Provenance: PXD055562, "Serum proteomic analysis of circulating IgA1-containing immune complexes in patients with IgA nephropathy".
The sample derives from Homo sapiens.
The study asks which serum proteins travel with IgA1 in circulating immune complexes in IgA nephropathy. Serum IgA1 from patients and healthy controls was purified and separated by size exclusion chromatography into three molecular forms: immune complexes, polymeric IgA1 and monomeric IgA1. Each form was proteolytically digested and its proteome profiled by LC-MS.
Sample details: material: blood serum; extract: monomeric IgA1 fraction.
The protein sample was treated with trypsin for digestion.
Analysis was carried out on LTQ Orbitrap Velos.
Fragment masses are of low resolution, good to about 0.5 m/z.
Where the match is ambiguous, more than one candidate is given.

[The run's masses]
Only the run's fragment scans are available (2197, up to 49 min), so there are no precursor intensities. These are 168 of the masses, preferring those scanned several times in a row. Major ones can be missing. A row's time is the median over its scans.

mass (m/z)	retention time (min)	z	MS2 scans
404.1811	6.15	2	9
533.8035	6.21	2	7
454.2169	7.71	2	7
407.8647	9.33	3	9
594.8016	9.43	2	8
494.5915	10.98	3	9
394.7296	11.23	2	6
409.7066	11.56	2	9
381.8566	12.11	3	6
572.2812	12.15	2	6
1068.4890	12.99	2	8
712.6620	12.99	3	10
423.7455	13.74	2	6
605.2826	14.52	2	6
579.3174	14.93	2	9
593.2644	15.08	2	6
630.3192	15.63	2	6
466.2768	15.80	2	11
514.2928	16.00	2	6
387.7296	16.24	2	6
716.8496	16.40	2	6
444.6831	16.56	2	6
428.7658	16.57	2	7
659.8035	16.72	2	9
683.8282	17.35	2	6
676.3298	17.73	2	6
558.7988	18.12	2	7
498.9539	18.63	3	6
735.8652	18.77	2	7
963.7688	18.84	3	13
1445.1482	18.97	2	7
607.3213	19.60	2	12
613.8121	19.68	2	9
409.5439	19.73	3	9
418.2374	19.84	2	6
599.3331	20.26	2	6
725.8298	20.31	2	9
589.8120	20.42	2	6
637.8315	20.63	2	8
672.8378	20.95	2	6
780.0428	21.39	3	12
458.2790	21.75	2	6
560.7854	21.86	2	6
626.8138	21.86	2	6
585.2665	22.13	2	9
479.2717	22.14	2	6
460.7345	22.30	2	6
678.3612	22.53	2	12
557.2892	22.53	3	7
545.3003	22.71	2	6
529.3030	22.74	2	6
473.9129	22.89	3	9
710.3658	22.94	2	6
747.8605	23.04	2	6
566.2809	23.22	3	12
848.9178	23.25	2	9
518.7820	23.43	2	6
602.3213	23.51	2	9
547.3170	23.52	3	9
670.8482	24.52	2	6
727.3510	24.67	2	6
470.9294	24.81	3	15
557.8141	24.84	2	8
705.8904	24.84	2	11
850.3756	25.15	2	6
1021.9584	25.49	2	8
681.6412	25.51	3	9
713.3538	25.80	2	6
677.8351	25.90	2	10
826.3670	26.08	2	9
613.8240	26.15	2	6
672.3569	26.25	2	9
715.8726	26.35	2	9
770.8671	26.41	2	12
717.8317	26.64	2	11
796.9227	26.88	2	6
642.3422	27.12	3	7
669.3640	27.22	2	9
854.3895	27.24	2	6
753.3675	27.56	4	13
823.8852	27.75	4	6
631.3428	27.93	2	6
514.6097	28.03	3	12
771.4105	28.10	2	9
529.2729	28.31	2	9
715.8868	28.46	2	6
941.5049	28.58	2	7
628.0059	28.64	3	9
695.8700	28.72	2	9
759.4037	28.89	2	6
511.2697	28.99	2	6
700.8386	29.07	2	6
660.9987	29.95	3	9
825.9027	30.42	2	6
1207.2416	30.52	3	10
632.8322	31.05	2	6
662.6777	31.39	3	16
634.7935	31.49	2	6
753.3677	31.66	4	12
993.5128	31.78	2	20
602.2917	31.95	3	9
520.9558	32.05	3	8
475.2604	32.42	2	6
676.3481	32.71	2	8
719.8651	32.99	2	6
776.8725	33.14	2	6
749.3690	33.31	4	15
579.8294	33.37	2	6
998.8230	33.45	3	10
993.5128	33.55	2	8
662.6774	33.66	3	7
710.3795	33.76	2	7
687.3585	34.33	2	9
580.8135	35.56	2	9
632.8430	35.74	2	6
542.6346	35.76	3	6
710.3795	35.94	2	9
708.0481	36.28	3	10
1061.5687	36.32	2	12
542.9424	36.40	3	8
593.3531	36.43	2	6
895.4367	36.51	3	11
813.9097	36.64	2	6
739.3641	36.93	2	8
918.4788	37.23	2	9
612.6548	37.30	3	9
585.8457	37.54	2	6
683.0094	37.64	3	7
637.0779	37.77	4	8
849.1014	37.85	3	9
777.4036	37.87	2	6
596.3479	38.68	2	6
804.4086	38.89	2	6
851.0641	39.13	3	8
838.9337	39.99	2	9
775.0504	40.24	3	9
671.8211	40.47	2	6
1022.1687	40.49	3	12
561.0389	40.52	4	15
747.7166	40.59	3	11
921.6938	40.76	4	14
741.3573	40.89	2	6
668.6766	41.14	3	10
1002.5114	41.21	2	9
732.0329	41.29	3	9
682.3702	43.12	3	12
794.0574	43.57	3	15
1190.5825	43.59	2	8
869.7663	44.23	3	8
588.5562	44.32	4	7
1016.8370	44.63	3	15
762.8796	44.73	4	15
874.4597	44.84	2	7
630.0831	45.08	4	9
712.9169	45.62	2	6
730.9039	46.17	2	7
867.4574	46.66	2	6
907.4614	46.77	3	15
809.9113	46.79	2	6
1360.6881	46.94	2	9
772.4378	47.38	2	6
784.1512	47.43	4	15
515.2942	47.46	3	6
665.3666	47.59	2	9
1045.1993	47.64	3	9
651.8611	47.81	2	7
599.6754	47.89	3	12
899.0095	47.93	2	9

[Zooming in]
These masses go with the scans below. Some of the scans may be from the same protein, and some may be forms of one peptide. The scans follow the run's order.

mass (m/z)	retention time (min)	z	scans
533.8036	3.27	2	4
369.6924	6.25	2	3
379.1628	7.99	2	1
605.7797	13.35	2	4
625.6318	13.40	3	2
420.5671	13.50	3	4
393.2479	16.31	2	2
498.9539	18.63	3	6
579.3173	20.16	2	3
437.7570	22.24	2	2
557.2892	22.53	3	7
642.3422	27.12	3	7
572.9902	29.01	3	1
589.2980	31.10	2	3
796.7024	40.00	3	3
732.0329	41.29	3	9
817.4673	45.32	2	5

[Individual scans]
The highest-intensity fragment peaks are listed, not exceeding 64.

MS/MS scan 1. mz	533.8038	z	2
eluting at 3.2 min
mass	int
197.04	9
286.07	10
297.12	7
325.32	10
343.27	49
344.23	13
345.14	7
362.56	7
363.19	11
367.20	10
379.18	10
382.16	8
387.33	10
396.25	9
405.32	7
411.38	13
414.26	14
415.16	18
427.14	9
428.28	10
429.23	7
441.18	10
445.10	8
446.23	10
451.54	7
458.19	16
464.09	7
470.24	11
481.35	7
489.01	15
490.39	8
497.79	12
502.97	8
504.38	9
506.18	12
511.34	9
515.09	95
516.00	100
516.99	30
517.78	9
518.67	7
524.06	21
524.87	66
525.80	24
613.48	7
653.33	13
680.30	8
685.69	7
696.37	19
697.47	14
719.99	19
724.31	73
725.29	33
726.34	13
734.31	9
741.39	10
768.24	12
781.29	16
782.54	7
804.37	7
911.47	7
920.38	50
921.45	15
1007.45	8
Peak labels: b7 = 724.31, prec-18(2+) = 524.87, b9 = 920.38, y3 = 343.27, b7 M+1 = 725.29, y8 = 781.29, b9 M+1 = 921.45, y4 = 414.26, b6 = 653.33, b2 = 286.07, y4-18 = 396.25, b8-17 = 804.37, y6 = 613.48
First choice: REPAAQAPVK
Certainty: firm, 99%
Source protein: Immunoglobulin delta heavy chain (P0DOX3) (or a close relative)

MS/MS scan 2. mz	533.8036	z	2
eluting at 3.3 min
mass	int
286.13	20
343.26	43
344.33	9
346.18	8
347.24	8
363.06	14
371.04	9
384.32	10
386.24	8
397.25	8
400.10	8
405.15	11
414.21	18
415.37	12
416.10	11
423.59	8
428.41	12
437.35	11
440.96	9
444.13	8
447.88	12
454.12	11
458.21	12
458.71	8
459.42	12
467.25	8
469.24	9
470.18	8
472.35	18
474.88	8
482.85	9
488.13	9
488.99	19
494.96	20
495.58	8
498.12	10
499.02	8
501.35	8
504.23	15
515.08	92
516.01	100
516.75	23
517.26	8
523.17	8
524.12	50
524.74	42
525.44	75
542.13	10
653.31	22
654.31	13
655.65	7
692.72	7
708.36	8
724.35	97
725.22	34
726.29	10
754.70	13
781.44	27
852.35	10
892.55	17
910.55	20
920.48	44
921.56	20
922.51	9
Same precursor as scan 1 and at about the same time. Recurring here: scan 1's b2, b6, b7, b9, y3, y4 and y8.
Peak labels: b7 = 724.35, b9 = 920.48, y3 = 343.26, prec-18(2+) = 524.74, b7 M+1 = 725.22, y8 = 781.44, b6 = 653.31, b9 M+1 = 921.56, y9 = 910.55, b2 = 286.13, y4 = 414.21, b4 = 454.12, y4-17 = 397.25
First choice: REPAAQAPVK
Certainty: firm, 99%
Source protein: Immunoglobulin delta heavy chain (P0DOX3) (or a close relative)

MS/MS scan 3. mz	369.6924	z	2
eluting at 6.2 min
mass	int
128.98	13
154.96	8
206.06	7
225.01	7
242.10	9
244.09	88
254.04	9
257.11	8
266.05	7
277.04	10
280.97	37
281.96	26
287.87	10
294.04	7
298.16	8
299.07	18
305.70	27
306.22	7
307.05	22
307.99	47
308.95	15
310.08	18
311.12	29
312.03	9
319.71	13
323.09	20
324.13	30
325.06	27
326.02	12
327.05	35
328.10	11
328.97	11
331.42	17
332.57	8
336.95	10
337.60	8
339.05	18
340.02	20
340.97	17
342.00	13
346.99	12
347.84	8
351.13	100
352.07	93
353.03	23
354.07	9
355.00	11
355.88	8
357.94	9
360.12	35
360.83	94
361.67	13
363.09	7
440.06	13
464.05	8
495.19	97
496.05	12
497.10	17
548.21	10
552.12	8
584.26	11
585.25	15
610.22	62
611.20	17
Peak labels: y5 = 495.19, prec-18(2+) = 360.83, y2 = 244.09, b4-18 = 323.09, y5 M+1 = 496.05
First choice: EGGPPGPK
Certainty: good, 90%
Source protein: Collagen alpha-1(V) chain (COL5A1, P20908)

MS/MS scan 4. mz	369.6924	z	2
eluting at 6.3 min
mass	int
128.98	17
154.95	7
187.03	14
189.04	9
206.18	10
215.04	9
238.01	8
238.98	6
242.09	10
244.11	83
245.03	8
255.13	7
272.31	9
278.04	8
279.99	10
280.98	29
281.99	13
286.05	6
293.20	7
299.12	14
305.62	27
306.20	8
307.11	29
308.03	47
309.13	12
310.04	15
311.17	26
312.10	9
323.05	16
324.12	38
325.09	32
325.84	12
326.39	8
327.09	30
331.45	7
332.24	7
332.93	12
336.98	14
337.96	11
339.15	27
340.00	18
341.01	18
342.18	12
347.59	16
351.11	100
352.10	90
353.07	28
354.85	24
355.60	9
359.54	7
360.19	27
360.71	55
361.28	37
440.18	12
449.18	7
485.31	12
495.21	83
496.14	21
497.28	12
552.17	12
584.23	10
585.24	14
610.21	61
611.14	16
Peak labels: y2 = 244.11, y5 = 495.21, prec-18(2+) = 360.71, y5 M+1 = 496.14, b4-18 = 323.05, b2 = 187.03, y6 = 552.17
First choice: EGGPPGPK
Certainty: good, 95%
Source protein: Collagen alpha-1(V) chain (COL5A1, P20908)

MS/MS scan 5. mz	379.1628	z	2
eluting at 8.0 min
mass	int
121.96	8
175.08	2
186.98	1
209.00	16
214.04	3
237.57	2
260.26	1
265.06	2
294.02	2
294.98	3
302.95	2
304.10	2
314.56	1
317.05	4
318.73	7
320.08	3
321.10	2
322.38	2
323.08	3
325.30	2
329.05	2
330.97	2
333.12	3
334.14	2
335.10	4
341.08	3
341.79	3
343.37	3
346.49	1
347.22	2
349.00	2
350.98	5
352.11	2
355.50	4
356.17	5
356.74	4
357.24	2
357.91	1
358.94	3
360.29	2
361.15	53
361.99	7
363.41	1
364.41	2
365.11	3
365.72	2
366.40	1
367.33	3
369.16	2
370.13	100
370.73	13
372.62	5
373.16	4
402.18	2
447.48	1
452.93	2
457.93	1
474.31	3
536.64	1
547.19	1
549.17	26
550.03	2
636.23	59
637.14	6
Peak labels: prec-18(2+) = 370.13, b6 = 636.23, b5 = 549.17, y2 = 209.00, y1 = 121.96, b6 M+1 = 637.14, y3 = 356.17, b5 M+1 = 550.03
First choice: KGDTFSC
Certainty: fair, 65%
Source protein: Immunoglobulin heavy constant alpha 1 (IGHA1, P01876), if the peptide is right

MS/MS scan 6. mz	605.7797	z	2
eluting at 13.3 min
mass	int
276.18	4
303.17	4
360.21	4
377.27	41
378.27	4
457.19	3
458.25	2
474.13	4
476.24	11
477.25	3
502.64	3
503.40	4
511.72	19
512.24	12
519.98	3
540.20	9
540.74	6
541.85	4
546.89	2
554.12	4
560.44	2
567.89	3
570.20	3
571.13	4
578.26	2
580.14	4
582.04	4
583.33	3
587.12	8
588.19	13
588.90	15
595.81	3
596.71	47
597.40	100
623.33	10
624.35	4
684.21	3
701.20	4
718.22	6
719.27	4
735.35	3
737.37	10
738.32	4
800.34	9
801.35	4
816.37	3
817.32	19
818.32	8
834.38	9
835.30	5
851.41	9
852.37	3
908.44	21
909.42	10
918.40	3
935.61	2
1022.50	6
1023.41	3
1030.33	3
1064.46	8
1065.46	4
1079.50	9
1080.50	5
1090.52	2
Peak labels: prec-18(2+) = 596.71, y3 = 377.27, y8 = 908.44, b8-17 = 817.32, y9(2+) = 511.72, b6 = 588.19, y4 = 476.24, y5 = 623.33, y6 = 737.37, y8 M+1 = 909.42, y10 = 1079.50, b8 = 834.38, y7 = 851.41, y10(2+) = 540.20, b10 = 1064.46, b8-17 M+1 = 818.32, b7-17 = 718.22, y9 = 1022.50, b8 M+1 = 835.30, y10 M+1 = 1080.50, b10 M+1 = 1065.46, y6 M+1 = 738.32, b6-17 = 571.13, y2 = 276.18, y3 M+1 = 378.27, b3 = 303.17, y5 M+1 = 624.35, b5 = 474.13, y9 M+1 = 1023.41, b8-18 = 816.37, b9-17 = 918.40, b5-17 = 457.19, y7 M+1 = 852.37, b7 = 735.35, b6-18 = 570.20, y4 M+1 = 477.25
First choice: MGNGNNFVTEK
Certainty: firm, 99%
Source protein: Protein AMBP (AMBP, P02760)

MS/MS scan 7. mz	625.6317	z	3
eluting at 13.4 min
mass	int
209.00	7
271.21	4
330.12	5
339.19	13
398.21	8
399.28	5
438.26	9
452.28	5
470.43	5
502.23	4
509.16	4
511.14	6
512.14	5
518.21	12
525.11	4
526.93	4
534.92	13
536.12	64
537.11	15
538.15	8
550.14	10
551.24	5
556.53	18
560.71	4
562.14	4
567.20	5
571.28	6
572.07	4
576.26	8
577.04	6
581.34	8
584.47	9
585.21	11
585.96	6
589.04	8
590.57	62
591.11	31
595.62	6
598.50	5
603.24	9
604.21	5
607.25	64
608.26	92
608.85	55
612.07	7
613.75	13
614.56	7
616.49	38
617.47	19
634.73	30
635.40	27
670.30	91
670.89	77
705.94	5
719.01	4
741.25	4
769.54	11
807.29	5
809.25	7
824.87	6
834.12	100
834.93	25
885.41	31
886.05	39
Peak labels: b16(2+) = 834.12, b13(2+) = 670.30, y6 = 607.25, y5 = 536.12, b17(3+) = 590.57, b17(2+) = 885.41, b12(2+) = 634.73, b16(3+) = 556.53, y5 M+1 = 537.11, b10(2+) = 534.92, y5-18 = 518.21, b11(2+) = 585.21, y15(2+) or b15(2+) = 769.54, y2 = 209.00, y8 = 807.29, b14(2+) = 719.01
First choice: VTHEGSTVEKTVAPTECS
Certainty: firm, 99%
Source protein: Immunoglobulin lambda constant 2 (IGLC2, P0DOY2) (or a close relative)

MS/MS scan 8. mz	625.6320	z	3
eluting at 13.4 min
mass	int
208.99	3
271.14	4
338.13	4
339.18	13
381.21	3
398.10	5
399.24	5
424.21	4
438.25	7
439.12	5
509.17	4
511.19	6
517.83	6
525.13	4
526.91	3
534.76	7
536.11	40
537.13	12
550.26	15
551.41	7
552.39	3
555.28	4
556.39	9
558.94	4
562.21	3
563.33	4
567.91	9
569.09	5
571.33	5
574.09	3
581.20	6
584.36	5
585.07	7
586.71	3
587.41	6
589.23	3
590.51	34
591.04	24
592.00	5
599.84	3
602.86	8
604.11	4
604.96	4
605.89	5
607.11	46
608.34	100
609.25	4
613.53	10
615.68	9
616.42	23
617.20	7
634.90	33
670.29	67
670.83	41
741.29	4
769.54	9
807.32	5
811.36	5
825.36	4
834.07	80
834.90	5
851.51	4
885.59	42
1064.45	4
The same precursor as scan 7 and at about the same time. The peaks in common include that scan's b16(2+), b16(3+), b17(2+), b17(3+), y2, y5, y6 and y8.
Peak labels: b16(2+) = 834.07, b13(2+) = 670.29, y6 = 607.11, b17(2+) = 885.59, y5 = 536.11, b12(2+) = 634.90, b17(3+) = 591.04, y5 M+1 = 537.13, y15(2+) or b15(2+) = 769.54, b16(3+) = 556.39, b10(2+) = 534.76, b8 = 811.36, y8 = 807.32, y10 = 1064.45, y6-18 = 589.23, y2 = 208.99
First choice: VTHEGSTVEKTVAPTECS
Certainty: firm, 99%
Source protein: Immunoglobulin lambda constant 2 (IGLC2, P0DOY2) (or a close relative)

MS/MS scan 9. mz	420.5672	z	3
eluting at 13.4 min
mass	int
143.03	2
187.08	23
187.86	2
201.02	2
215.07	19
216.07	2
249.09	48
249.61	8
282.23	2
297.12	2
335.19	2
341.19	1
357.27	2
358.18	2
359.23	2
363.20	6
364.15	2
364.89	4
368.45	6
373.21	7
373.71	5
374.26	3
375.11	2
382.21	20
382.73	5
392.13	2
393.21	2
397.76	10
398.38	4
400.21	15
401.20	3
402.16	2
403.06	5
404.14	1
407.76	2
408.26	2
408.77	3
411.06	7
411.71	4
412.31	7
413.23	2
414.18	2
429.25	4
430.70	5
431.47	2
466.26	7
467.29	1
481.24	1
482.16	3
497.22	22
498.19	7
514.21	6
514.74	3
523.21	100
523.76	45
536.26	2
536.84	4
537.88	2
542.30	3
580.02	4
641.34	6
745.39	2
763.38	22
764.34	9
Peak labels: y9(2+) = 523.21, y4(2+) = 249.09, a2 = 187.08, y4 = 497.22, b7 = 763.38, b7(2+) or y3-18 = 382.21, b2 = 215.07, y3 = 400.21, y7(2+) = 397.76, b7 M+1 = 764.34, y4 M+1 = 498.19, b8(2+) = 430.70, y3 M+1 = 401.20, b7-18 = 745.39, b5(2+) = 282.23
First choice: TLNHPSLPPQR
Certainty: firm, 99%
Source protein: Immunoglobulin delta heavy chain (P0DOX3) (or a close relative)

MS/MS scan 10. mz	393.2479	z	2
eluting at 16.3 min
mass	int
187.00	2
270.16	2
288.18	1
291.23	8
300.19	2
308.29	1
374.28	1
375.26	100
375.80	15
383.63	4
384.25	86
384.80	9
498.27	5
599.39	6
Peak labels: prec-18(2+) = 384.25, y5-18(2+) = 291.23, y5 = 599.39, b2 = 187.00
First choice: VSTPLLR
Certainty: firm, 98%
Source protein: Inter-alpha-trypsin inhibitor heavy chain H2 (ITIH2, P19823) (or a close relative)

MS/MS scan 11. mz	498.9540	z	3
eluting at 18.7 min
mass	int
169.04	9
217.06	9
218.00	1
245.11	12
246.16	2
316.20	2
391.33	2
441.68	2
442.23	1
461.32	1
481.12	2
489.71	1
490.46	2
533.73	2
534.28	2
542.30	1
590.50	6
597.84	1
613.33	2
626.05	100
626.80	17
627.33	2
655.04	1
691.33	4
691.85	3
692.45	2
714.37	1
Peak labels: y12(2+) = 626.05, b2 = 245.11, a2 = 217.06, y11(2+) = 590.50, y13(2+) = 691.33, y10(2+) = 533.73, y8(2+) = 391.33, b3 = 316.20
First choice: LMALREPAAQAPVK
Certainty: firm, 99%
Source protein: Immunoglobulin delta heavy chain (P0DOX3) (or a close relative)

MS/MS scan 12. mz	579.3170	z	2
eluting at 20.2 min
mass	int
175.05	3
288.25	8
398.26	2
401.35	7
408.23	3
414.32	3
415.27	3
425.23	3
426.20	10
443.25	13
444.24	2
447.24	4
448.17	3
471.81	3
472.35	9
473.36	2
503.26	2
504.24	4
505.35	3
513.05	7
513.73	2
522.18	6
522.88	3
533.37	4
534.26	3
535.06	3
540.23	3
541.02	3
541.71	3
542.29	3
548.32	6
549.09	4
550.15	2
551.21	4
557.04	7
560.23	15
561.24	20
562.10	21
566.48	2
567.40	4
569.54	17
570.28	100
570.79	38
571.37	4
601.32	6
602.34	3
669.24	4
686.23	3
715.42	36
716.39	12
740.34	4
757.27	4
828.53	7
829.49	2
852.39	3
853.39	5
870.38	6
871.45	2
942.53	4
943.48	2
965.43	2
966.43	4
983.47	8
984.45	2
Peak labels: prec-18(2+) = 570.28, y6 = 715.42, b5 = 443.25, y6 M+1 = 716.39, b5-17 = 426.20, y4 = 472.35, y2 = 288.25, b10 = 983.47, y3 = 401.35, y7 = 828.53, y5 = 601.32, b9 = 870.38, b9-17 = 853.39, b8 = 757.27, b7-17 = 669.24, y8 = 942.53, b10-17 = 966.43, b8-17 = 740.34, b6-17 = 540.23, b9-18 = 852.39, y5 M+1 = 602.34, y1 = 175.05, b7 = 686.23, b5-18 = 425.23, y8(2+) = 471.81, y4 M+1 = 473.36, b9 M+1 = 871.45, y7 M+1 = 829.49, b10 M+1 = 984.45, b5 M+1 = 444.24, b10-18 = 965.43, y8 M+1 = 943.48
First choice: GGTNINEALLR
Certainty: firm, 99%
Source protein: Inter-alpha-trypsin inhibitor heavy chain H2 (ITIH2, P19823)

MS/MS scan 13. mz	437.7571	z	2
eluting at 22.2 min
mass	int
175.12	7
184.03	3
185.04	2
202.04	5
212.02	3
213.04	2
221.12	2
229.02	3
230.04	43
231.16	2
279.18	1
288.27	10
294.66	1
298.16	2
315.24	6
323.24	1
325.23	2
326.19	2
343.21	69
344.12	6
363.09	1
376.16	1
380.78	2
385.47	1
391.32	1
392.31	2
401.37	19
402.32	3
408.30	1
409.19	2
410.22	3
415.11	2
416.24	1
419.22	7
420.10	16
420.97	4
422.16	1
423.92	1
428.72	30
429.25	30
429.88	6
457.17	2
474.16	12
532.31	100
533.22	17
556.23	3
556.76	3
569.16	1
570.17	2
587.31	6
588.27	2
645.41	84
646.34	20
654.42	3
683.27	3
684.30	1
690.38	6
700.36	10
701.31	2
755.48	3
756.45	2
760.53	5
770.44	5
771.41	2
Peak labels: y4 = 532.31, y5 = 645.41, b3 = 343.21, b2 = 230.04, prec-18(2+) = 428.72, y5 M+1 = 646.34, y4 M+1 = 533.22, y2 = 288.27, b6 = 700.36, y1 = 175.12, a3 = 315.24, b5 = 587.31, b6-17 = 683.27, b6 M+1 = 701.31, b5 M+1 = 588.27, b6-17 M+1 = 684.30
First choice: KTIEDLR
Certainty: tentative, 55%
Source protein: Keratin, type I cytoskeletal 14 (KRT14, P02533) (or a close relative), if the peptide is right

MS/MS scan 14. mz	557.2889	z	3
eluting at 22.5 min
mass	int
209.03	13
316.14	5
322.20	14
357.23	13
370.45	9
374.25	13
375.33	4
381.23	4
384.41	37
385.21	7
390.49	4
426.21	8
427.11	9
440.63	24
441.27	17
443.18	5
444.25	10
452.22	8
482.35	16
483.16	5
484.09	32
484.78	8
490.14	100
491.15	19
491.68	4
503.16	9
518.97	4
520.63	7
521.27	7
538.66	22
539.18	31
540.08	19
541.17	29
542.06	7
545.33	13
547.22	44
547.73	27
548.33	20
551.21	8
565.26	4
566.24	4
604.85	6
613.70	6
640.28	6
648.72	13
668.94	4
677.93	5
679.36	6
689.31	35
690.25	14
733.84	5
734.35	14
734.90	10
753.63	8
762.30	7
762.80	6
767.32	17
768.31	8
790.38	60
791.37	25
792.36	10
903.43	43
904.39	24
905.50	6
Peak labels: y13(3+) = 490.14, y7 = 790.38, y8 = 903.43, b7(2+) = 384.41, y6 = 689.31, b5-18 = 541.17, y7 M+1 = 791.37, b8(2+) = 440.63, y8 M+1 = 904.39, b7 = 767.32, b9-18(2+) = 482.35, y6 M+1 = 690.25, y4-17 = 357.23, y4 = 374.25, b11(2+) = 648.72, b4 = 444.25, y5 = 503.16, b4-17 or b11-18(3+) = 427.11, b4-18 = 426.21, y8(2+) or y12(3+) = 452.22, b7 M+1 = 768.31, b14(2+) = 762.30, b5-18 M+1 = 542.06, y11(2+) = 613.70, y12(2+) = 677.93, b13(2+) = 733.84, b3 = 316.14, y4 M+1 = 375.33
First choice: SDLKDAHLTWEVAGK
Certainty: firm, 99%
Source protein: Immunoglobulin delta heavy chain (P0DOX3) (or a close relative)

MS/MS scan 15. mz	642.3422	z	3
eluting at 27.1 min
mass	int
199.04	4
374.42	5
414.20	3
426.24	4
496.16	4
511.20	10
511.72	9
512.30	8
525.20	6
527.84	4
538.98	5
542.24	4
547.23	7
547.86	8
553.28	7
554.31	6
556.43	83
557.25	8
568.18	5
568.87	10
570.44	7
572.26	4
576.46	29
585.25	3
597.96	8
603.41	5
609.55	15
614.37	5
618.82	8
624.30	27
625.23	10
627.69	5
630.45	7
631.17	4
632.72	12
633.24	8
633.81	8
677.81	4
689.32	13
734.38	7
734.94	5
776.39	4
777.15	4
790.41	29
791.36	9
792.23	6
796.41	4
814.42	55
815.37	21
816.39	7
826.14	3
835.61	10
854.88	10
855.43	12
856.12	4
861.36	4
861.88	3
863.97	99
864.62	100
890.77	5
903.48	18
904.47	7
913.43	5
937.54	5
Compared with scan 14, the neutral mass is about 255.16 Da heavier. Recurring here: scan 14's y6, y7, y8 and y12(2+). Shifted by that mass, divided by the ion's charge: scan 14's b11(2+) to 776.39 (b14(2+) here).
Peak labels: y16(2+) = 863.97, y10(2+) = 556.43, b8 = 814.42, y16(3+) = 576.46, y7 = 790.41, b8 M+1 = 815.37, y8 = 903.48, y17(3+) = 609.55, y6 = 689.32, y15(2+) = 835.61, y16-18(2+) = 854.88, y7 M+1 = 791.36, b10(2+) or y9-18(2+) = 511.72, b12(2+) = 618.82, y8 M+1 = 904.47, b6-18 = 553.28, y13(2+) = 734.38, y17(2+) = 913.43, b2 = 199.04, b8-18 = 796.41, b14(2+) = 776.39, y12(2+) = 677.81
First choice: VVGSDLKDAHLTWEVAGK
Certainty: firm, 99%
Source protein: Immunoglobulin delta heavy chain (P0DOX3) (or a close relative)

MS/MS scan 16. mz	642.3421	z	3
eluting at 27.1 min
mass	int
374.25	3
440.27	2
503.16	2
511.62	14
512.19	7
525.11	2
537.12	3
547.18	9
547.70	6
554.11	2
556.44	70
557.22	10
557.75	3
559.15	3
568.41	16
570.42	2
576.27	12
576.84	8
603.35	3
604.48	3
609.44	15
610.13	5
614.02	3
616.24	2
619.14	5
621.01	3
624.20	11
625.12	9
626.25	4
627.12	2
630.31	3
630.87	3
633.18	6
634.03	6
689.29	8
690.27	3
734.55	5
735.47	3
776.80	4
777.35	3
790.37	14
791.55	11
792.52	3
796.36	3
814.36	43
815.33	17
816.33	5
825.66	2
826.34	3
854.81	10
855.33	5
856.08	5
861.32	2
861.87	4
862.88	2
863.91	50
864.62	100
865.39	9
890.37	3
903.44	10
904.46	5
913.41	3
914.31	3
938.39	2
Same precursor as scan 15 and at about the same time. Shared peaks include scan 15's b8, y6, y7, y8, y10(2+), y16(2+), y16(3+) and y17(3+).
Peak labels: y10(2+) = 556.44, y16(2+) = 863.91, b8 = 814.36, b8 M+1 = 815.33, b11(2+) = 568.41, y17(3+) = 609.44, y7 = 790.37, b10(2+) = 511.62, y16(3+) = 576.27, y8 = 903.44, y6 = 689.29, y8 M+1 = 904.46, y4 = 374.25, y6 M+1 = 690.27
First choice: VVGSDLKDAHLTWEVAGK
Certainty: firm, 99%
Source protein: Immunoglobulin delta heavy chain (P0DOX3) (or a close relative)

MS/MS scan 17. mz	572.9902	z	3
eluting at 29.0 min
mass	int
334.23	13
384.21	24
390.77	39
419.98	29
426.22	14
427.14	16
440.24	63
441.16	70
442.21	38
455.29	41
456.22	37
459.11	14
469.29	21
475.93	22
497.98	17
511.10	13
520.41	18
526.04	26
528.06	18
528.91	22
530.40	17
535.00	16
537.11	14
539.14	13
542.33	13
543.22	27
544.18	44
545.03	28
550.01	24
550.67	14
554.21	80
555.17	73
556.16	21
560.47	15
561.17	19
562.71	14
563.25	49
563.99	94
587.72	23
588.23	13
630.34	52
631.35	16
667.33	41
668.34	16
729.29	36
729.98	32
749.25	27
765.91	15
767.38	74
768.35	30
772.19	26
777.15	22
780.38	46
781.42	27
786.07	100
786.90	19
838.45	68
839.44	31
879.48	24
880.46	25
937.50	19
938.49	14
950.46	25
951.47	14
Peak labels: b14(2+) = 786.07, y6 = 767.38, y7 = 838.45, b4 or b8(2+) = 440.24, y5 = 630.34, b7 = 780.38, b10(2+) = 544.18, b6 = 667.33, b7(2+) = 390.77, b13(2+) = 729.29, y7 M+1 = 839.44, y6 M+1 = 768.35, y7(2+) = 419.98, y4 = 543.22, b7 M+1 = 781.42, y9(2+) = 526.04, b9 = 950.46, b8 = 879.48, y6(2+) = 384.21, b11(2+) = 587.72, b9(2+) = 475.93, y8(2+) = 469.29, y8 = 937.50, b6 M+1 = 668.34, y5 M+1 = 631.35, y8 M+1 = 938.49, b9 M+1 = 951.47, b6(2+) = 334.23
First choice: RGPEVQLVAHSPWLK
Certainty: firm, 99%
Source protein: Complement C4-B (C4B, P0C0L5) (or a close relative)

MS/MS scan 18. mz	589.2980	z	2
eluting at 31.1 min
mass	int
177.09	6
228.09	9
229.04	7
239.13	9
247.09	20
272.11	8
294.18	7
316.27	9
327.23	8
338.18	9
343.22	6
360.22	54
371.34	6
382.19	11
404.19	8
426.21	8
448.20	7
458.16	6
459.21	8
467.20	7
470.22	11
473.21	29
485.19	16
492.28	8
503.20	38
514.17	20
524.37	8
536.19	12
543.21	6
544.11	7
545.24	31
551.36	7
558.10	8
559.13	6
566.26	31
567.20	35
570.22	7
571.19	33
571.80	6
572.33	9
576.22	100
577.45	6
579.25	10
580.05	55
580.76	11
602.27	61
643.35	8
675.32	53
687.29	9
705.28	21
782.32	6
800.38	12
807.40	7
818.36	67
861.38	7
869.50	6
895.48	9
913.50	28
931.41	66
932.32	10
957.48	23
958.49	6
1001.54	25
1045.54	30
Peak labels: y5 = 576.22, b9 = 818.36, b10 = 931.41, b7 = 602.27, prec-18(2+) = 580.05, y3 = 360.22, y6 = 675.32, b6 = 503.20, b11 = 1045.54, y4 = 473.21, b10-18 = 913.50, b8 = 705.28, y2 = 247.09, b6-18 = 485.19, b9-18 = 800.38, b10 M+1 = 932.32, b8-18 = 687.29, b3-18 = 228.09, b5 = 404.19, y8 = 861.38, y3-17 = 343.22
First choice: SGTASVVCLLNN
Certainty: firm, 99%
Source protein: Immunoglobulin kappa constant (IGKC, P01834) (or a close relative)

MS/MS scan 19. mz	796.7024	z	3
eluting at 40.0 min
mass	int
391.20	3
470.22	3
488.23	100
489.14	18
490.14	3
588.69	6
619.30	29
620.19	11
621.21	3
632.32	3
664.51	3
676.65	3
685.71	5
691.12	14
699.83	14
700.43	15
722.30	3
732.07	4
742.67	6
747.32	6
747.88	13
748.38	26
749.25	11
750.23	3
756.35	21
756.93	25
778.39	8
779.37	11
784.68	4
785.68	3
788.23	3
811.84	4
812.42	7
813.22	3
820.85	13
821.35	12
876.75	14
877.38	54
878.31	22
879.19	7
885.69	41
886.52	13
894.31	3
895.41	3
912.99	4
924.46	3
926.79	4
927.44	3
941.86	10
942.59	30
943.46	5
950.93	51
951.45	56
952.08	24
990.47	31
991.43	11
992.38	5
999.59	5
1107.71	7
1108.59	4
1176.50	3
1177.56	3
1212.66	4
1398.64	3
Peak labels: y4 = 488.23, y7 = 877.38, b16(2+) = 950.93, b15(2+) = 885.69, y8 = 990.47, y5 = 619.30, y6 = 748.38, y7 M+1 = 878.31, b13(2+) = 756.35, y4 M+1 = 489.14, b12(2+) = 699.83, b15-18(2+) or b15-17(2+) = 876.75, b12-18(2+) = 691.12, b14(2+) = 820.85, y8 M+1 = 991.43, y5 M+1 = 620.19, y6 M+1 = 749.25, b16-18(2+) = 941.86, b13-18(2+) = 747.32, b17(2+) = 999.59, b11 = 1212.66, b14-18(2+) = 811.84, b12 = 1398.64, y9 = 1176.50, y3 = 391.20, y10(2+) = 632.32, y9 M+1 = 1177.56, y4-18 = 470.22, b8 = 924.46
First choice: GHPQYLLDSNSWIEEMPSER
Certainty: firm, 99%
Source protein: Complement C4-B (C4B, P0C0L5) (or a close relative)

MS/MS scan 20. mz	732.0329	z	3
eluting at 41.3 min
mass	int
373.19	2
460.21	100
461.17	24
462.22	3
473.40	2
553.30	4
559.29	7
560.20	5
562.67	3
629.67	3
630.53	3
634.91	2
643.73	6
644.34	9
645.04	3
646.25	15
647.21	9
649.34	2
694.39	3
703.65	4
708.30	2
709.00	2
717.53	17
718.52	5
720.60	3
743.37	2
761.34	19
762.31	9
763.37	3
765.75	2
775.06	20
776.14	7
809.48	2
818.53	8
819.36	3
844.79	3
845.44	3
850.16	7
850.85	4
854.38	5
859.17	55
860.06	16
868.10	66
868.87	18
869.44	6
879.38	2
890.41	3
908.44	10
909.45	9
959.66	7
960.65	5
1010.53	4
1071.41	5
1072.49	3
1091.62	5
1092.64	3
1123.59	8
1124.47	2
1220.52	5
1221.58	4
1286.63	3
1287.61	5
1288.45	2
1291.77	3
Peak labels: y4 = 460.21, b15(2+) = 868.10, b15-18(2+) = 859.17, y4 M+1 = 461.17, b13(2+) = 775.06, y7 = 761.34, b12(2+) = 717.53, y6 = 646.25, y8 = 908.44, y6 M+1 = 647.21, y7 M+1 = 762.31, b14(2+) = 818.53, b10 = 1123.59, y5 = 559.29, y17(2+) = 959.66, y9 = 1071.41, y9 M+1 = 1072.49, b11 = 1286.63, y8-18 = 890.41, y7-18 = 743.37, b8-18 = 879.38, b10 M+1 = 1124.47, y11(2+) = 649.34
First choice: FETEGPHVLLYFDSVPTSR
Certainty: firm, 99%
Source protein: Complement C4-B (C4B, P0C0L5) (or a close relative)

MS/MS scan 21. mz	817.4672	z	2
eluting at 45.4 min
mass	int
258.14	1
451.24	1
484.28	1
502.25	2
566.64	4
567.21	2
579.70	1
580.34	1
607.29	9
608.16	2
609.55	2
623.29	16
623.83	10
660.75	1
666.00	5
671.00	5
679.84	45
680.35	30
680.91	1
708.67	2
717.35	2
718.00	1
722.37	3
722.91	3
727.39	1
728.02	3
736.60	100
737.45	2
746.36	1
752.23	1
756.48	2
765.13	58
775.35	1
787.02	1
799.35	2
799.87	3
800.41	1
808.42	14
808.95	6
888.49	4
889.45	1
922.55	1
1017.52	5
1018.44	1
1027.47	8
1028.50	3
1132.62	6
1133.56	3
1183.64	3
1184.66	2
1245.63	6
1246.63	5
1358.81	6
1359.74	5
Peak labels: b13(2+) = 736.60, b14(2+) = 765.13, b12(2+) = 679.84, b11(2+) = 623.29, prec-18(2+) = 808.42, b5 = 607.29, y10 = 1027.47, b10 = 1132.62, b11 = 1245.63, b12 = 1358.81, b9 = 1017.52, b11 M+1 = 1246.63, b12 M+1 = 1359.74, b8 = 888.49, b10 M+1 = 1133.56, y10 M+1 = 1028.50, y11 = 1183.64, b5 M+1 = 608.16, y11 M+1 = 1184.66, y5 = 502.25, b8 M+1 = 889.45, b9 M+1 = 1018.44
First choice: LSLHRPALEDLLLGS
Certainty: firm, 99%
Source protein: Immunoglobulin heavy constant alpha 1 (IGHA1, P01876) (or a close relative)

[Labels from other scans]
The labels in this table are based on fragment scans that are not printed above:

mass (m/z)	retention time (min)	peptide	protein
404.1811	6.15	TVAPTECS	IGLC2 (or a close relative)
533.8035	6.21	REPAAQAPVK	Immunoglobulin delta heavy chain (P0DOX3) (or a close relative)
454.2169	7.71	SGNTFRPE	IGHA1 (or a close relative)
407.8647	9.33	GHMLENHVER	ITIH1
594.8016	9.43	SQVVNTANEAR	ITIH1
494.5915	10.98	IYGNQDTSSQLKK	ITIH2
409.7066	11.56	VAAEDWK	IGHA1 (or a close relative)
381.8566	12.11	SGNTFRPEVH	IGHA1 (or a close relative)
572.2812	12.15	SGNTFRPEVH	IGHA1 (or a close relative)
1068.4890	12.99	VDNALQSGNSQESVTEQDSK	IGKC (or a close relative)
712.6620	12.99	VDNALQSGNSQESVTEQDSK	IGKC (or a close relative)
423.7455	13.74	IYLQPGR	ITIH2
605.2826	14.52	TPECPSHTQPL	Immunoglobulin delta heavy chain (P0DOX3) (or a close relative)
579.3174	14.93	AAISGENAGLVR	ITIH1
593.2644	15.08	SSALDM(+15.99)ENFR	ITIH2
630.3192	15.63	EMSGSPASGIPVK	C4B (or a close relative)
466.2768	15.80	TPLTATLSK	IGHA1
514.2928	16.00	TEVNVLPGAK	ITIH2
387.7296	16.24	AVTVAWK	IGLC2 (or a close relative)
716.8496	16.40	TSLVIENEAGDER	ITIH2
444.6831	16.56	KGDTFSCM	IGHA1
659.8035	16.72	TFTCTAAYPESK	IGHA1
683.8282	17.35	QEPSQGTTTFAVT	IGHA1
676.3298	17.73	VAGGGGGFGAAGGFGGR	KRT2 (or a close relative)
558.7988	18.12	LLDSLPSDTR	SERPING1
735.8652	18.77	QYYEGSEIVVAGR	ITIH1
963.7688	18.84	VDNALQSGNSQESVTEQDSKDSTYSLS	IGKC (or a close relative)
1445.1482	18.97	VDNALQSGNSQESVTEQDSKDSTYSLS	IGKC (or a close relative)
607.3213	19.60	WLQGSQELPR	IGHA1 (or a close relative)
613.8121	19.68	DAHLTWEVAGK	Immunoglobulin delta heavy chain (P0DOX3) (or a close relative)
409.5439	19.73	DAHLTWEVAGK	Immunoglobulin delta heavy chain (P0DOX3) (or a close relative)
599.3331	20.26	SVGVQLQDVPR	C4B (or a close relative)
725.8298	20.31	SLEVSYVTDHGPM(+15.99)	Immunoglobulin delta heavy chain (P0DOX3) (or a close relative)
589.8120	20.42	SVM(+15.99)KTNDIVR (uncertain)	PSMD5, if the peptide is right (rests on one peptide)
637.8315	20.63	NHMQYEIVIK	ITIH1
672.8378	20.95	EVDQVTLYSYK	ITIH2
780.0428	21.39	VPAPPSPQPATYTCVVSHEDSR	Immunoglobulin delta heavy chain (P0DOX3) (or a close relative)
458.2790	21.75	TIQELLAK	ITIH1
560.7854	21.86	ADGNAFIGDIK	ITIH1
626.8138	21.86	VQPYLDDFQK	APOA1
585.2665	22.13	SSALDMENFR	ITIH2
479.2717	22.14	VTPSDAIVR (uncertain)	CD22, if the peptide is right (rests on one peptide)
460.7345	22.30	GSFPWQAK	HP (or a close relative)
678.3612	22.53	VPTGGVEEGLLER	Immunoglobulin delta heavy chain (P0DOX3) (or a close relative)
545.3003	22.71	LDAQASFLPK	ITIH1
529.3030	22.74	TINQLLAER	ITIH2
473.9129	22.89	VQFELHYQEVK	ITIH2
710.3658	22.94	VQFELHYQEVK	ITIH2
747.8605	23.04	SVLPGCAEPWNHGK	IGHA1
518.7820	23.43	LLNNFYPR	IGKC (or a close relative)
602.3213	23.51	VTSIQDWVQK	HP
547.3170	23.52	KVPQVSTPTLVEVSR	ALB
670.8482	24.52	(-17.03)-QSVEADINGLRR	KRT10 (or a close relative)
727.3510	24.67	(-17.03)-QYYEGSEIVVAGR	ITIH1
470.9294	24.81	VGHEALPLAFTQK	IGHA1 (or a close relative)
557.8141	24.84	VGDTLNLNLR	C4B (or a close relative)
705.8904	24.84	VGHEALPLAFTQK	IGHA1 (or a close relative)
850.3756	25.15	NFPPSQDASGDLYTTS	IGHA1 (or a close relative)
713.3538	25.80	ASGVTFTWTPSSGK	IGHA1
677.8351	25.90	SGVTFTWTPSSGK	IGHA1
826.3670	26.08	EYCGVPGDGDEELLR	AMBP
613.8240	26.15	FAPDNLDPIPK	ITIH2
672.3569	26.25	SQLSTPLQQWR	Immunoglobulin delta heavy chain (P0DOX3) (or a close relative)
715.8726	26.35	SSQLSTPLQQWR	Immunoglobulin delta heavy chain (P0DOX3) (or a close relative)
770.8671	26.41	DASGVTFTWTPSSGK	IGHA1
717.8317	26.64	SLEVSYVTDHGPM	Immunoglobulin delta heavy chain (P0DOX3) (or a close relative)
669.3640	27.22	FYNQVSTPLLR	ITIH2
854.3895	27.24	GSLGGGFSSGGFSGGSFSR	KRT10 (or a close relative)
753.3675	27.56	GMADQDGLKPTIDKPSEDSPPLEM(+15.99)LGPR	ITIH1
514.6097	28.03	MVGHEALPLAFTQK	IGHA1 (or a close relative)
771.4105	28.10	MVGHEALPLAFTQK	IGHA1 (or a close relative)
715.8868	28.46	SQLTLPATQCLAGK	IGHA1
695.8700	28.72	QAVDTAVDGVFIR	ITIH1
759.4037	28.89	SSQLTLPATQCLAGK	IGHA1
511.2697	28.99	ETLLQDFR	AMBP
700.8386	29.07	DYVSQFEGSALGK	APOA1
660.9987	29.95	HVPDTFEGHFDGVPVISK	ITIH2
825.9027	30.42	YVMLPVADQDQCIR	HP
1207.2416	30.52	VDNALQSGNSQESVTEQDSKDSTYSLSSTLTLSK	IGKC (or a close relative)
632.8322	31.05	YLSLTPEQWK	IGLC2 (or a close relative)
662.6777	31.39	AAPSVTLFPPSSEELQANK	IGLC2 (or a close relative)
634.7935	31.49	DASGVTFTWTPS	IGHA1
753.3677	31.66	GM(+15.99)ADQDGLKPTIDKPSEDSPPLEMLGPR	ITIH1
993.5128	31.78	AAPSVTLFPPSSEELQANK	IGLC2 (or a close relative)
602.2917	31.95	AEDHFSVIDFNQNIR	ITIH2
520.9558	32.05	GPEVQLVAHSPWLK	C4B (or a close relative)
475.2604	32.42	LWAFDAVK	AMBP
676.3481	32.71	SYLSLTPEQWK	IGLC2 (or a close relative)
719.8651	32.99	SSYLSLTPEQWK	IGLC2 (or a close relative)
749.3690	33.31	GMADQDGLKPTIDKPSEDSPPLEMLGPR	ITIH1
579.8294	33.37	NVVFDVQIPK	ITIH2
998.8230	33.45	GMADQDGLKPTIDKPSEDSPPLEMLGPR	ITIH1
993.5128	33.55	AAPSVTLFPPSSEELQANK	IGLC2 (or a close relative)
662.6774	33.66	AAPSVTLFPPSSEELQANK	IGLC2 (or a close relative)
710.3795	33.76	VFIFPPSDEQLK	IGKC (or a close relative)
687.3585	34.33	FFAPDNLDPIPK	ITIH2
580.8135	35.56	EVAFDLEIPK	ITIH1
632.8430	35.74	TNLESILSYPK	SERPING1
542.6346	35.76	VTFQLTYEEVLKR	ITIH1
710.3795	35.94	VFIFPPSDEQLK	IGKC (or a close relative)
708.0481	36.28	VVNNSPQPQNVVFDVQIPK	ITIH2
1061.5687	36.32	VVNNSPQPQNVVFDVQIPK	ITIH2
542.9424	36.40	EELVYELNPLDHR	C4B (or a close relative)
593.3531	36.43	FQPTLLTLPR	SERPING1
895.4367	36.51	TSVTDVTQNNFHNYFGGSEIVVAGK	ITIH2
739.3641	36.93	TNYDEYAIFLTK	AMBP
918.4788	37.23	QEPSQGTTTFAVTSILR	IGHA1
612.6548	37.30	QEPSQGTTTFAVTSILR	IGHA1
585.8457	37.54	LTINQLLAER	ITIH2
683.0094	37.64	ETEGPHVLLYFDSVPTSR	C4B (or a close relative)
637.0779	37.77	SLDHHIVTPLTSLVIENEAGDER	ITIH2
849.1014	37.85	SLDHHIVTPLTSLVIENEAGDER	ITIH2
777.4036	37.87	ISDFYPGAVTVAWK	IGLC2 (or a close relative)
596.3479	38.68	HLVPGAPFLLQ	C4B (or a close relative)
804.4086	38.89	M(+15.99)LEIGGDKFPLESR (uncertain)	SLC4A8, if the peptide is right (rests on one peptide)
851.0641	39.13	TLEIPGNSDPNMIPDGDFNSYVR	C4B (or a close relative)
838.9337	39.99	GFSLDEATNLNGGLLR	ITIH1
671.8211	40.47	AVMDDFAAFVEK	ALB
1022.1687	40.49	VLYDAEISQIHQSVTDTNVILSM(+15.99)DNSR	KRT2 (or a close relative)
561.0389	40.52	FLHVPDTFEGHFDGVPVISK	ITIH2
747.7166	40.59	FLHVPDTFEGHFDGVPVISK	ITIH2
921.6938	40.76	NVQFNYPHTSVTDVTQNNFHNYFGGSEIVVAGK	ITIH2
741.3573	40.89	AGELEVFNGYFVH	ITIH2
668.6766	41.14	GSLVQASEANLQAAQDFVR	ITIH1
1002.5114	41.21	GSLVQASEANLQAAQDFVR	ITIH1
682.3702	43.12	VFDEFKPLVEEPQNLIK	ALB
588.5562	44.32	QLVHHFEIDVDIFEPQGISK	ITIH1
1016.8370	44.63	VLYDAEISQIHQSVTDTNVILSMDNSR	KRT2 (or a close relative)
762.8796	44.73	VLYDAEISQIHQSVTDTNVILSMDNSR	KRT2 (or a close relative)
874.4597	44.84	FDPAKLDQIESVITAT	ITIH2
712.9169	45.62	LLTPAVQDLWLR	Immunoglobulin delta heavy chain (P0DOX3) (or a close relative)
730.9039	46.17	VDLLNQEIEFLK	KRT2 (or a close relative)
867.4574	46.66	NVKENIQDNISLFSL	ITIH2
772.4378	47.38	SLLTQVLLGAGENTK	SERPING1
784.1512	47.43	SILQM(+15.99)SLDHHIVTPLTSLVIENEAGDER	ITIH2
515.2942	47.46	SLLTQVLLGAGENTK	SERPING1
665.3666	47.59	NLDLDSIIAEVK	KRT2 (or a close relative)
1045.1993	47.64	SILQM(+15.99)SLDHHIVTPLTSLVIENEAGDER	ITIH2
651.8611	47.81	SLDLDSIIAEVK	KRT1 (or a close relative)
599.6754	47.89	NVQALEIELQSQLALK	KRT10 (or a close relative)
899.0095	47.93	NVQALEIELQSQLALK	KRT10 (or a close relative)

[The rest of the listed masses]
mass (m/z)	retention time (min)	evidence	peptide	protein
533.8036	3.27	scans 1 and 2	REPAAQAPVK	Immunoglobulin delta heavy chain (P0DOX3) (or a close relative)
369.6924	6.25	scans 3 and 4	EGGPPGPK	COL5A1
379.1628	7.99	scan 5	KGDTFSC (uncertain)	IGHA1, if the peptide is right
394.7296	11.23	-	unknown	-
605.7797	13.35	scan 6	MGNGNNFVTEK	AMBP
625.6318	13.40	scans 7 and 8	VTHEGSTVEKTVAPTECS	IGLC2 (or a close relative)
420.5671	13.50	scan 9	TLNHPSLPPQR	Immunoglobulin delta heavy chain (P0DOX3) (or a close relative)
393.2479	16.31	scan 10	VSTPLLR	ITIH2 (or a close relative)
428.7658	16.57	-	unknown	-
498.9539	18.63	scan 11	LMALREPAAQAPVK	Immunoglobulin delta heavy chain (P0DOX3) (or a close relative)
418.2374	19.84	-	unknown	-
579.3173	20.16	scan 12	GGTNINEALLR	ITIH2
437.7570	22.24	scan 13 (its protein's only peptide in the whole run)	KTIEDLR (uncertain)	KRT14 (or a close relative), if the peptide is right (rests on one peptide)
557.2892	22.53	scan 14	SDLKDAHLTWEVAGK	Immunoglobulin delta heavy chain (P0DOX3) (or a close relative)
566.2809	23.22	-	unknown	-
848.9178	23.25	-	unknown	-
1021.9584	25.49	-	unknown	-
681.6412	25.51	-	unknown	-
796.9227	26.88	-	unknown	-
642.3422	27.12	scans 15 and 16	VVGSDLKDAHLTWEVAGK	Immunoglobulin delta heavy chain (P0DOX3) (or a close relative)
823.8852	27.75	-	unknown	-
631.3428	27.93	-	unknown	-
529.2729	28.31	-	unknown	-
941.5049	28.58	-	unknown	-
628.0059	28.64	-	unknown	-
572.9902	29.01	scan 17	RGPEVQLVAHSPWLK	C4B (or a close relative)
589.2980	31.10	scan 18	SGTASVVCLLNN	IGKC (or a close relative)
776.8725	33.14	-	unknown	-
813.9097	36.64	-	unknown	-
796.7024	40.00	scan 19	GHPQYLLDSNSWIEEMPSER	C4B (or a close relative)
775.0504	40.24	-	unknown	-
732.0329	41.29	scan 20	FETEGPHVLLYFDSVPTSR	C4B (or a close relative)
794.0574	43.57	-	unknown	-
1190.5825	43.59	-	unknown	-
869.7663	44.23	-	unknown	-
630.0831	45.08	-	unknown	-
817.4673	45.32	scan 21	LSLHRPALEDLLLGS	IGHA1 (or a close relative)
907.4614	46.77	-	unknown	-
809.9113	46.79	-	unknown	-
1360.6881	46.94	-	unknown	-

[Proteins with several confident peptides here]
- Scans 1, 2, 9, 11, 14, 15 and 16: 5 peptides of Immunoglobulin delta heavy chain (P0DOX3). These scans cover residues 321-338 and 379-403 of its 512 residues. Each could also come from a close relative.
- Scans 10 and 12: 2 peptides of Inter-alpha-trypsin inhibitor heavy chain H2 (ITIH2, P19823). These scans cover residues 384-394 and 493-499 of its 946 residues. 1 of the peptides could also come from a close relative.
- Scans 17, 19 and 20: 3 peptides of Complement C4-B (C4B, P0C0L5). These scans cover residues 104-118, 1515-1533 and 1697-1716 of its 1744 residues. Each could also come from a close relative.